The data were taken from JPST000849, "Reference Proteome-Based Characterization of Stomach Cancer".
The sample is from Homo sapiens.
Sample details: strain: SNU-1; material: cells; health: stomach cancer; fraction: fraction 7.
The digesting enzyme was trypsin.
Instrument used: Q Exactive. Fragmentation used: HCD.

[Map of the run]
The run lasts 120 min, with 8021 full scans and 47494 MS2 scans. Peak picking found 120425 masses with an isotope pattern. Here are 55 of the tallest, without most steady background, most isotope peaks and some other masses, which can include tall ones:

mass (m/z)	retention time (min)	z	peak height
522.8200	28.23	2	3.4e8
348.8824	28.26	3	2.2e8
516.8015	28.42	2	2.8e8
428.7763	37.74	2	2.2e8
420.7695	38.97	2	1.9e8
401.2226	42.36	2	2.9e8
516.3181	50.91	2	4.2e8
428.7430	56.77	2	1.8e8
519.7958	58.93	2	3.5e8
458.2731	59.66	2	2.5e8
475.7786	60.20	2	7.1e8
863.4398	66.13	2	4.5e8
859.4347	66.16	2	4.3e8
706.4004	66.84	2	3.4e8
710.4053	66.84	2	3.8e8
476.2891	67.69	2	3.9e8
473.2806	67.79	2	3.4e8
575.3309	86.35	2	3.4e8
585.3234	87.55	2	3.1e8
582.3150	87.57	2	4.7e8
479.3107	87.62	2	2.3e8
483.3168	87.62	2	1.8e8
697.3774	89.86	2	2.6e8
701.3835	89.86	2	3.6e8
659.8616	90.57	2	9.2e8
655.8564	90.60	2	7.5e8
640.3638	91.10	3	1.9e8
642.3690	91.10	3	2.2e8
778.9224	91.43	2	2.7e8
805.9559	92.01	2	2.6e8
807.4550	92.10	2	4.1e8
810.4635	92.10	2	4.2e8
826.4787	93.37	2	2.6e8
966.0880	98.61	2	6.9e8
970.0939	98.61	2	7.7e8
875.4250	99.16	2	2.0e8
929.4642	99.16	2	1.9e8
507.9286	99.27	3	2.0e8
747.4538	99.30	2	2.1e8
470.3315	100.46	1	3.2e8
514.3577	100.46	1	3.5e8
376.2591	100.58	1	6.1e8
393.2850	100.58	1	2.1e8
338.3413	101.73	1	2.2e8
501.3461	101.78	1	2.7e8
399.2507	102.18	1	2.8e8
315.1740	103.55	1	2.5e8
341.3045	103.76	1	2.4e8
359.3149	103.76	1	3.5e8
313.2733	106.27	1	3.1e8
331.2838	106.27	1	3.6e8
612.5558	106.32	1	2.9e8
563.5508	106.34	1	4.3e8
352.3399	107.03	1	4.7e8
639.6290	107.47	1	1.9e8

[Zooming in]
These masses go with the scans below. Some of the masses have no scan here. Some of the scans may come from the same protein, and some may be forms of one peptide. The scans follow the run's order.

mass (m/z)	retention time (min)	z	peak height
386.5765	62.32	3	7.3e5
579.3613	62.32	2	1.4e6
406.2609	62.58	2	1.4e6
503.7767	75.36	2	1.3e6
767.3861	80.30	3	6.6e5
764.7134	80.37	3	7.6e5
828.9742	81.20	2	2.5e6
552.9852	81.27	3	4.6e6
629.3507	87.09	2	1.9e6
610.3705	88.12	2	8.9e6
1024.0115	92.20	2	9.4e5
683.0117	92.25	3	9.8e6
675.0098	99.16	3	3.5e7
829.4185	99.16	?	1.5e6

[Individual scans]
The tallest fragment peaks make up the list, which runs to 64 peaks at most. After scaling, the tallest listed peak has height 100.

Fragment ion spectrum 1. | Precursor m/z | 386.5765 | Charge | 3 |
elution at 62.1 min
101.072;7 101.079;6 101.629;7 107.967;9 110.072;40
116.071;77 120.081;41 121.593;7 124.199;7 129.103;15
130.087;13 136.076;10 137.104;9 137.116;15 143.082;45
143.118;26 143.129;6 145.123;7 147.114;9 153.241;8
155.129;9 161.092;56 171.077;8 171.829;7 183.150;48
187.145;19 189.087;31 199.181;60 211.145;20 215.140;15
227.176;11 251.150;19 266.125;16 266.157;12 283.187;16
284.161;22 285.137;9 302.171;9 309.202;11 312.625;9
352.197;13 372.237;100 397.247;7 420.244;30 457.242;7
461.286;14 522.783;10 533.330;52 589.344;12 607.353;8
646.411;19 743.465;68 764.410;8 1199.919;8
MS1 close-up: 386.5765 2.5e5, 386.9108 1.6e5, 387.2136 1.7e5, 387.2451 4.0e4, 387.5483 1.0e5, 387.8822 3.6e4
Annotated peaks: y1 +K[Label:13C(6)15N(2)] (155.129), y2 +Q (283.187), y3 +H (420.244), y4 +L (533.330), y5 +I (646.411), y6 +P (743.465), y6(2+) (372.237), b2 +ST (189.087), b3 +L (302.171), y1-18 (137.116), y2-17 (266.157), b2-18 (171.077), b3-18 (284.161), b4-18 (397.247), a2 (161.092), IP-28 internal (183.150), TL-28 internal (187.145), LI-28 internal (199.181), IP internal (211.145), TL internal (215.140), LI internal (227.176), LH internal (251.150), HQ internal (266.125), PILH internal (461.286), PILHQ internal (589.344), imm(Q) (101.072), imm(H) (110.072)
Hits:
#1 STLIPILHQK[Label:13C(6)15N(2)] (firm, 99%)
Protein: Sister chromatid cohesion protein PDS5 homolog A (PDS5A, Q29RF7)

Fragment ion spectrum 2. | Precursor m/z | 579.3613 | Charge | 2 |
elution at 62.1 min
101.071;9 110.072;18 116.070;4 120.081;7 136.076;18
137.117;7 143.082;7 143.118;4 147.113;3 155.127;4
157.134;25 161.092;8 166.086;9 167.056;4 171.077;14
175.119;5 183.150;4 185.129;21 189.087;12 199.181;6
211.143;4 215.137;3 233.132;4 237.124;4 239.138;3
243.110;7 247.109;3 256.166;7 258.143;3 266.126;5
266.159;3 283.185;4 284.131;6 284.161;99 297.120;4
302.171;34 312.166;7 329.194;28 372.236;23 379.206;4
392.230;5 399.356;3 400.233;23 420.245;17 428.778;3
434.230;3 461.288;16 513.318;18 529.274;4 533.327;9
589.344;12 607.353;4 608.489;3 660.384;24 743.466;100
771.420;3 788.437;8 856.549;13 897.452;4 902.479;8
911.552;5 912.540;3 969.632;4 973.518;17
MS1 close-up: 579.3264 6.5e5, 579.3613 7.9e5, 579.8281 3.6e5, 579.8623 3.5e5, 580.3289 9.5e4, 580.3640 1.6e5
Same neutral mass as scan 1, at another charge and at about the same time. Recurring here: scan 1's b2, b3, y1, y2, y3, y4, y6 and y6(2+).
Annotated peaks: y1 +K[Label:13C(6)15N(2)] (155.127), y2 +Q (283.185), y3 +H (420.245), y4 +L (533.327), y6 +PI (743.466), y6(2+) (372.236), y7 +I (856.549), y7(2+) (428.778), y8 +L (969.632), b2 +ST (189.087), b3 +L (302.171), y1-18 (137.117), y2-17 (266.159), b2-18 (171.077), b3-18 (284.161), a2 (161.092), IP-28 internal (183.150), IP internal (211.143), TL internal (215.137), HQ internal (266.126), LHQ internal (379.206), PILH internal (461.288), PILHQ internal (589.344), imm(Q) (101.071), imm(H) (110.072)
Hits:
#1 STLIPILHQK[Label:13C(6)15N(2)] (firm, 99%)
Protein: Sister chromatid cohesion protein PDS5 homolog A (PDS5A, Q29RF7)

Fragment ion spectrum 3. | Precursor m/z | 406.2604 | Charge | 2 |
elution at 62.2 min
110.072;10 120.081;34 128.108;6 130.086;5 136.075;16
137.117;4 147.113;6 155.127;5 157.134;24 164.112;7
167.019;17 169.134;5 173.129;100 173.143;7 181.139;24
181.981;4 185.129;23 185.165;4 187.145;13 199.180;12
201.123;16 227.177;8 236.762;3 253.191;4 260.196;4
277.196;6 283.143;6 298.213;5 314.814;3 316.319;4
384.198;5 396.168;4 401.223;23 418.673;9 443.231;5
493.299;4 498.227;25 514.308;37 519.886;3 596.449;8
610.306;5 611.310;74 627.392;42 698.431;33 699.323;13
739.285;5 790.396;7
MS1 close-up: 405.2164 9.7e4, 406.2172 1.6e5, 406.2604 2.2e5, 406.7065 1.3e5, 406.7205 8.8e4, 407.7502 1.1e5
Annotated peaks: y1 +R[Label:13C(6)] (181.139), y3 +GY (401.223), y4 +L (514.308), y5 +I (627.392), y6 +A (698.431), b2 +IA (185.129), b3 +I (298.213), y1-17 (164.112), y3-17 (384.198), a2 (157.134), imm(Y) (136.075)
Hits:
#1 IAILGYR[Label:13C(6)] (firm, 99%)
Protein: GTP-binding protein Rheb (RHEB, Q15382)

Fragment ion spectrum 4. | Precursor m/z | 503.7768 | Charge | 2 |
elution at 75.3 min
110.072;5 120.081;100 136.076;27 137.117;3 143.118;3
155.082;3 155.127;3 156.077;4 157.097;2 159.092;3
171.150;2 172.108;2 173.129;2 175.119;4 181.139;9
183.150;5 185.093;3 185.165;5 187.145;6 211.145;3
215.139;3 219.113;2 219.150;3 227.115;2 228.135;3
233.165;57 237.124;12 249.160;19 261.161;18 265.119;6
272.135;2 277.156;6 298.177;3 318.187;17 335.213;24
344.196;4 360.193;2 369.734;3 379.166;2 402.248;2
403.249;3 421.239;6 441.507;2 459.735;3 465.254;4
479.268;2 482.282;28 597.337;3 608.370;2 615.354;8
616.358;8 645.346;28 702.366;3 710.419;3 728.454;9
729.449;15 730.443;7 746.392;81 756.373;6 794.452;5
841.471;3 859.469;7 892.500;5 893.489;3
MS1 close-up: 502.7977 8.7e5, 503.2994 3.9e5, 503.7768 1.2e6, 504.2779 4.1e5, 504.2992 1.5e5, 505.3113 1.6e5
Annotated peaks: y1 +R[Label:13C(6)] (181.139), y3 +PG (335.213), y4 +F (482.282), y5 +Y (645.346), y6 +T (746.392), y7 +L (859.469), b2 +FL (261.161), y3-17 (318.187), y4-17 (465.254), y7-18 (841.471), y7-18(2+) (421.239), b3-18 (344.196), a2 (233.165), PG internal (155.082), LT-28 internal (187.145), LT internal (215.139), TY-28 internal (237.124), TY internal (265.119), imm(F) (120.081), imm(Y) (136.076)
Hits:
#1 FLTYFPGR[Label:13C(6)] (firm, 99%)
Protein: Cyclin-dependent kinase 11B (CDK11B, P21127) (or a close relative)

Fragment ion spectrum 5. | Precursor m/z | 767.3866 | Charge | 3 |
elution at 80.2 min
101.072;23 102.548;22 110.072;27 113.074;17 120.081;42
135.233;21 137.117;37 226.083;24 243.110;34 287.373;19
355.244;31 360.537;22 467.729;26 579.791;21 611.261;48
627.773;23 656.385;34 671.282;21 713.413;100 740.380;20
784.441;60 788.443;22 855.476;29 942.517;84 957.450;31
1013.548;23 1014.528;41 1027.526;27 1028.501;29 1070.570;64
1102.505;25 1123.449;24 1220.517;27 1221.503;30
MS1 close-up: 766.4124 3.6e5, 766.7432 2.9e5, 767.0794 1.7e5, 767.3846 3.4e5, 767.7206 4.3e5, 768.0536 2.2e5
Annotated peaks: y3 +SLK[Label:13C(6)15N(2)] (355.244), y6 +PGF (656.385), y7 +G (713.413), y8 +A (784.441), y9 +A (855.476), y10 +S (942.517), y11 +A (1013.548), y12 +G (1070.570), b10 (1102.505), y1-18 (137.117), NQ internal (243.110), imm(Q) (101.072), imm(H) (110.072), imm(F) (120.081)
Hits:
#1 ETGFHLTTTNQGASAAGPGFSLK[Label:13C(6)15N(2)] (good, 90%)
Protein: Cyclin-dependent kinase 11B (CDK11B, P21127) (or a close relative)

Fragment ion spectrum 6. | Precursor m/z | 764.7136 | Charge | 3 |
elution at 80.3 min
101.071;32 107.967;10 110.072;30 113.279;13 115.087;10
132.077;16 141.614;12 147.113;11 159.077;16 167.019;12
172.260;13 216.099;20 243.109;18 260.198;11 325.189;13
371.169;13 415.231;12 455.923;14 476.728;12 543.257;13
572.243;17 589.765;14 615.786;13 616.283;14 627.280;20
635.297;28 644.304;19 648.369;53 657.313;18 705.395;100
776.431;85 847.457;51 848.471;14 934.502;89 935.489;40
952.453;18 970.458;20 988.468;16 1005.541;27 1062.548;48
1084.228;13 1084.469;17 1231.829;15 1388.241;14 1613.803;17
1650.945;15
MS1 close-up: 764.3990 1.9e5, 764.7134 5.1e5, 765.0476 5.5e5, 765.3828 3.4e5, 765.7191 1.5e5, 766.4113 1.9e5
Relative to scan 5, this peptide measures about 8.02 Da lighter. Shifted by that mass: that scan's y6 to 648.369, y7 to 705.395, y8 to 776.431, y9 to 847.457, y10 to 934.502.
Annotated peaks: y1 +K (147.113), y2 +L (260.198), y6 (648.369), y7 +G (705.395), y8 +A (776.431), y9 +A (847.457), y10 +S (934.502), y11 +A (1005.541), y12 +G (1062.548), b5 (572.243), b9 (988.468), b11(2+) +NQ (615.786), b12(2+) +G (644.304), y9-18(2+) (415.231), b9-18 (970.458), b10-17(2+) (543.257), b12-18(2+) (635.297), TG internal (159.077), TN internal (216.099), NQ internal (243.109), NQGA internal (371.169), imm(Q) (101.071), imm(H) (110.072), b11(2+) isotope (616.283)
Hits:
#1 ETGFHLTTTNQGASAAGPGFSLK (firm, 99%)
Protein: Cyclin-dependent kinase 11B (CDK11B, P21127) (or a close relative)

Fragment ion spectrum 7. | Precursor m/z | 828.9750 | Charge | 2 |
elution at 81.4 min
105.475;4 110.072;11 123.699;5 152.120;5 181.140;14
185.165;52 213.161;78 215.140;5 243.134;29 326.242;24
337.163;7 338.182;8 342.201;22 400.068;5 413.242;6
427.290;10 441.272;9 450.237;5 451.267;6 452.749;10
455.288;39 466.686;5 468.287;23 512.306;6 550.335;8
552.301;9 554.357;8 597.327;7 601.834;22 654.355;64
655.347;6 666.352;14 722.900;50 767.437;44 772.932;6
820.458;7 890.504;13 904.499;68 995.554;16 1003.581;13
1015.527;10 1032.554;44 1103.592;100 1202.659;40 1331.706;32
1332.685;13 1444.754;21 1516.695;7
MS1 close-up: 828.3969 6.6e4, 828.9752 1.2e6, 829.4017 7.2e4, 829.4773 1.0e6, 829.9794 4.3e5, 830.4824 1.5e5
Annotated peaks: y1 +R[Label:13C(6)] (181.140), y4 +STV (468.287), y5 +E (597.327), y6 +G (654.355), y7 +L (767.437), y8 +H (904.499), y8(2+) (452.749), y9 +Q (1032.554), y10 +A (1103.592), y10(2+) (552.301), y11 +V (1202.659), y11(2+) (601.834), y12 +E (1331.706), y12(2+) (666.352), y13(2+) +L (722.900), b2 +LV (213.161), b3 +L (326.242), b4 +E (455.288), b5 +V (554.357), b8 +AQH (890.504), b9 +L (1003.581), y4-17 (451.267), y9-17 (1015.527), a2 (185.165), a4 (427.290), p-17(2+) (820.458), LE-28 internal (215.140), LE internal (243.134), AQH internal (337.163), VLE internal (342.201), LEVA internal (413.242), VLEV internal (441.272), imm(H) (110.072)
Hits:
#1 LVLEVAQHLGESTVR[Label:13C(6)] (firm, 99%)
Protein: ATP synthase F(1) complex subunit beta, mitochondrial (ATP5F1B, P06576)

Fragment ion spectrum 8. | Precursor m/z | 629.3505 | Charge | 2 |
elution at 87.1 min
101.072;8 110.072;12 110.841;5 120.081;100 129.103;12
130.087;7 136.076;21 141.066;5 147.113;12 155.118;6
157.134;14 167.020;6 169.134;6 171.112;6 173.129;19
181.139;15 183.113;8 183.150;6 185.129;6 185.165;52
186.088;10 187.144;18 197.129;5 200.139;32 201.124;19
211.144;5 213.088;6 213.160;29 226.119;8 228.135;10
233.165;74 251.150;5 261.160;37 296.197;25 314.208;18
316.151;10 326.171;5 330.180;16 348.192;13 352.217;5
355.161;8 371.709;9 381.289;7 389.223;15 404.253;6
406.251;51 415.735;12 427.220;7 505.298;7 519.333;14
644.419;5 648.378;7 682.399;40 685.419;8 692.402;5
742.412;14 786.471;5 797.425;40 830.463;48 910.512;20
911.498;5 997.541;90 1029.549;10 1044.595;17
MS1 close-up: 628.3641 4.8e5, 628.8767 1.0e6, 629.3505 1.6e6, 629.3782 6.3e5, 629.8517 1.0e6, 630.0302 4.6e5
Annotated peaks: y1 +R[Label:13C(6)] (181.139), y3 +PQ (406.251), y4 +I (519.333), y5 +Y (682.399), y6 +D (797.425), y7 +L (910.512), y8 +S (997.541), b2 +FL (261.160), b3 +S (348.192), y3-17 (389.223), b3-18 (330.180), a2 (233.165), LS-28 internal (173.129), LS-18 internal (183.113), IP-28 internal (183.150), LS internal (201.124), IP internal (211.144), PQ internal (226.119), LSL-18 internal (296.197), LSL internal (314.208), SLD internal (316.151), imm(Q) (101.072), imm(F) (120.081), imm(Y) (136.076)
Hits:
#1 FLSLDYIPQR[Label:13C(6)] (firm, 99%)
Protein: Caspase-8 (CASP8, Q14790)

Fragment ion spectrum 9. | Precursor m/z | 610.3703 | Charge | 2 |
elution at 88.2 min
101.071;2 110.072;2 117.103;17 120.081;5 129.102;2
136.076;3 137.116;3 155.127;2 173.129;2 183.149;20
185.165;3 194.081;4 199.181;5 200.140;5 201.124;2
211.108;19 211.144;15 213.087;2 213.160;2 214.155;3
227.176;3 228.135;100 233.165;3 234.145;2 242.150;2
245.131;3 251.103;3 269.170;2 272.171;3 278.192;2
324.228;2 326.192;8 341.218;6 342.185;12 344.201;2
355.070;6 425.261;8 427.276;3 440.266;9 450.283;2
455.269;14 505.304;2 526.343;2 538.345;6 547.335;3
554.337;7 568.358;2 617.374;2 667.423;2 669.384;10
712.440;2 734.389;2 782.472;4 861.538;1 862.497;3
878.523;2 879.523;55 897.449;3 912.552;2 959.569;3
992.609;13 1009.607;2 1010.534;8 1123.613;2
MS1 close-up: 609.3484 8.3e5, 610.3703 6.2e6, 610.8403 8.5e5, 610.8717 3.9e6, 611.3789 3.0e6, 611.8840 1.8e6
Annotated peaks: y1 +K[Label:13C(6)15N(2)] (155.127), y2 +N (269.170), y3 +G (326.192), y4 +V (425.261), y5 +L (538.345), y6 +M (669.384), y7 +I (782.472), y8 +P (879.523), y8(2+) (440.266), y9 +I (992.609), b2 +VQ (228.135), b3 +I (341.218), y1-18 (137.116), y8-17 (862.497), b2-17 (211.108), a2 (200.140), IP-28 internal (183.149), LV-28 internal (185.165), IP internal (211.144), LV internal (213.160), QI-28 internal (214.155), QI internal (242.150), IM internal (245.131), IPI internal (324.228), PIM internal (342.185), MLV internal (344.201), IPIM internal (455.269), PIMLV internal (554.337), imm(Q) (101.071)
Hits:
#1 VQIPIMLVGNK[Label:13C(6)15N(2)] (firm, 99%)
Protein: GTP-binding protein Rheb (RHEB, Q15382)

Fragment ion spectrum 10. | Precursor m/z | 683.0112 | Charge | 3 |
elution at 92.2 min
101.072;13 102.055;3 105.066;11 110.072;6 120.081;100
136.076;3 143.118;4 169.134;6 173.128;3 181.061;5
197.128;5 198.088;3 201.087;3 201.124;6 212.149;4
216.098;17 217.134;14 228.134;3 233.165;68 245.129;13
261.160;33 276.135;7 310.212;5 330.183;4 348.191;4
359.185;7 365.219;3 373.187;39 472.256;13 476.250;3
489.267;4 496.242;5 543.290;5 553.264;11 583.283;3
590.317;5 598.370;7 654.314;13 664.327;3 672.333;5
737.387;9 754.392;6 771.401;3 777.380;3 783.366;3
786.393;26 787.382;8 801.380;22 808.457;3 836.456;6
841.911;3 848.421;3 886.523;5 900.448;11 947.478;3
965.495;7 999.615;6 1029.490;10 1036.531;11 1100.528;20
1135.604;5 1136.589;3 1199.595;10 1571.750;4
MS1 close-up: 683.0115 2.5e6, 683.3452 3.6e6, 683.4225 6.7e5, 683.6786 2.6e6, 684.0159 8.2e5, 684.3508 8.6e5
Annotated peaks: y2 +GK[Label:13C(6)15N(2)] (212.149), y3 +M[Oxidation] (359.185), y4 +H (496.242), y5 +G (553.264), y6 +T (654.314), y7 +F (801.380), y8 +V (900.448), y9 +E (1029.490), y10 +A (1100.528), y11 +V (1199.595), y12(2+) +Q (664.327), y14(2+) +PF (786.393), b2 +FL (261.160), b3 +S (348.191), b4 +Q (476.250), b7 +PFQ (848.421), y5-64 (489.267), y6-64 (590.317), y7-18 (783.366), y9-64 (965.495), y10-64 (1036.531), y11-64 (1135.604), y14-64(2+) (754.392), y14-18(2+) (777.380), y15-17(2+) (841.911), b3-18 (330.183), a2 (233.165), LS-28 internal (173.128), SQ-18 internal (198.088), AE internal (201.087), LS internal (201.124), SQ internal (216.098), PF-28 internal (217.134), QV internal (228.134), PF internal (245.129), FQ internal (276.135), QPF internal (373.187), PFQV internal (472.256), PFQVA internal (543.290), PFQVAE internal (672.333), imm(Q) (101.072), imm(E) (102.055), imm(H) (110.072), imm(F) (120.081)
Hits:
#1 FLSQPFQVAEVFTGHM[Oxidation]GK[Label:13C(6)15N(2)] (firm, 99%)
Protein: ATP synthase F(1) complex subunit beta, mitochondrial (ATP5F1B, P06576)

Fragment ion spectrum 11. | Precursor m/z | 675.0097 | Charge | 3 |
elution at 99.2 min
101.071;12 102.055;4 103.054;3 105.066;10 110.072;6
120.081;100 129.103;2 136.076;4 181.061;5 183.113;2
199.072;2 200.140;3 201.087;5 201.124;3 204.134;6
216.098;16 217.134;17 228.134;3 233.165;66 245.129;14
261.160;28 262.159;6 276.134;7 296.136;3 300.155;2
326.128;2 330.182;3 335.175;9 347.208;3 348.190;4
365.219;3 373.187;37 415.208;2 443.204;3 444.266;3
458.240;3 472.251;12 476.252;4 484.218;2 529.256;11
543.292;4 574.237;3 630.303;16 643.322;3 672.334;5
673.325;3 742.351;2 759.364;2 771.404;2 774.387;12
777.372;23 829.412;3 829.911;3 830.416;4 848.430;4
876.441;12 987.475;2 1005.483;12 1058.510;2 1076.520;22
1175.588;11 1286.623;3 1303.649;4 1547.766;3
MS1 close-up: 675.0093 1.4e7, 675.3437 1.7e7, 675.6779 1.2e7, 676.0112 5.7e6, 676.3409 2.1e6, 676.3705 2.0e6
Relative to scan 10, this peptide measures about 24.00 Da lighter. The peaks in common include scan 10's b2, b3, b4 and b7. Shifted by that mass: that scan's y3 to 335.175, y5 to 529.256, y6 to 630.303, y7 to 777.372, y8 to 876.441.
Annotated peaks: y2 +GK (204.134), y3 +M (335.175), y5 +GH (529.256), y6 +T (630.303), y7 +F (777.372), y8 +V (876.441), y9 +E (1005.483), y10 +A (1076.520), y11 +V (1175.588), y12 +Q (1303.649), y14 +PF (1547.766), y14(2+) (774.387), b2 +FL (261.160), b3 +S (348.190), b4 +Q (476.252), b7 +PFQ (848.430), y1-18 (129.103), y7-18 (759.364), y9-18 (987.475), y10-18 (1058.510), y12-17 (1286.623), y12-18(2+) (643.322), y15-18(2+) (829.412), y15-17(2+) (829.911), b3-18 (330.182), b4-18 (458.240), b7-18 (830.416), a2 (233.165), LS-18 internal (183.113), QV-28 internal (200.140), AE internal (201.087), LS internal (201.124), SQ internal (216.098), PF-28 internal (217.134), QV internal (228.134), PF internal (245.129), FQ internal (276.134), TGH internal (296.136), VAE internal (300.155), GHM internal (326.128), QPF internal (373.187), FTGH internal (443.204), PFQVA internal (543.292), PFQVAE internal (672.334), imm(Q) (101.071), imm(E) (102.055), imm(H) (110.072), imm(F) (120.081)
Hits:
#1 FLSQPFQVAEVFTGHMGK (firm, 99%)
Protein: ATP synthase F(1) complex subunit beta, mitochondrial (ATP5F1B, P06576)

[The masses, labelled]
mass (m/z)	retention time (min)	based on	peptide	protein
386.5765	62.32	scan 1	STLIPILHQK[Label:13C(6)15N(2)]	PDS5A
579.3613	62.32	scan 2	STLIPILHQK[Label:13C(6)15N(2)]	PDS5A
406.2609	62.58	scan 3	IAILGYR[Label:13C(6)]	RHEB
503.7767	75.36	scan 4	FLTYFPGR[Label:13C(6)]	CDK11B (or a close relative)
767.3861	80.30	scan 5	ETGFHLTTTNQGASAAGPGFSLK[Label:13C(6)15N(2)]	CDK11B (or a close relative)
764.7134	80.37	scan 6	ETGFHLTTTNQGASAAGPGFSLK	CDK11B (or a close relative)
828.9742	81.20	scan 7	LVLEVAQHLGESTVR[Label:13C(6)]	ATP5F1B
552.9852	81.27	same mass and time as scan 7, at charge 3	LVLEVAQHLGESTVR[Label:13C(6)]	ATP5F1B
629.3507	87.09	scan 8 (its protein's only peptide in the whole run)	FLSLDYIPQR[Label:13C(6)]	CASP8 (rests on one peptide)
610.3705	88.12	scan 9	VQIPIMLVGNK[Label:13C(6)15N(2)]	RHEB
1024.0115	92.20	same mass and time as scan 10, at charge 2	FLSQPFQVAEVFTGHM[Oxidation]GK[Label:13C(6)15N(2)]	ATP5F1B
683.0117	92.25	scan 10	FLSQPFQVAEVFTGHM[Oxidation]GK[Label:13C(6)15N(2)]	ATP5F1B
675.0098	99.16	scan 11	FLSQPFQVAEVFTGHMGK	ATP5F1B
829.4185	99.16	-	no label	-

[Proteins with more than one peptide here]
- Scans 3 and 9: 2 peptides of GTP-binding protein Rheb (RHEB, Q15382). These scans cover residues 9-15 and 110-120 of its 184 residues.
- Scans 4, 5 and 6: 2 peptides of Cyclin-dependent kinase 11B (CDK11B, P21127). These scans cover residues 703-710 and 772-794 of its 795 residues. Each could also come from a close relative.
- Scans 7, 10 and 11: 2 peptides of ATP synthase F(1) complex subunit beta, mitochondrial (ATP5F1B, P06576). These scans cover residues 95-109 and 463-480 of its 529 residues.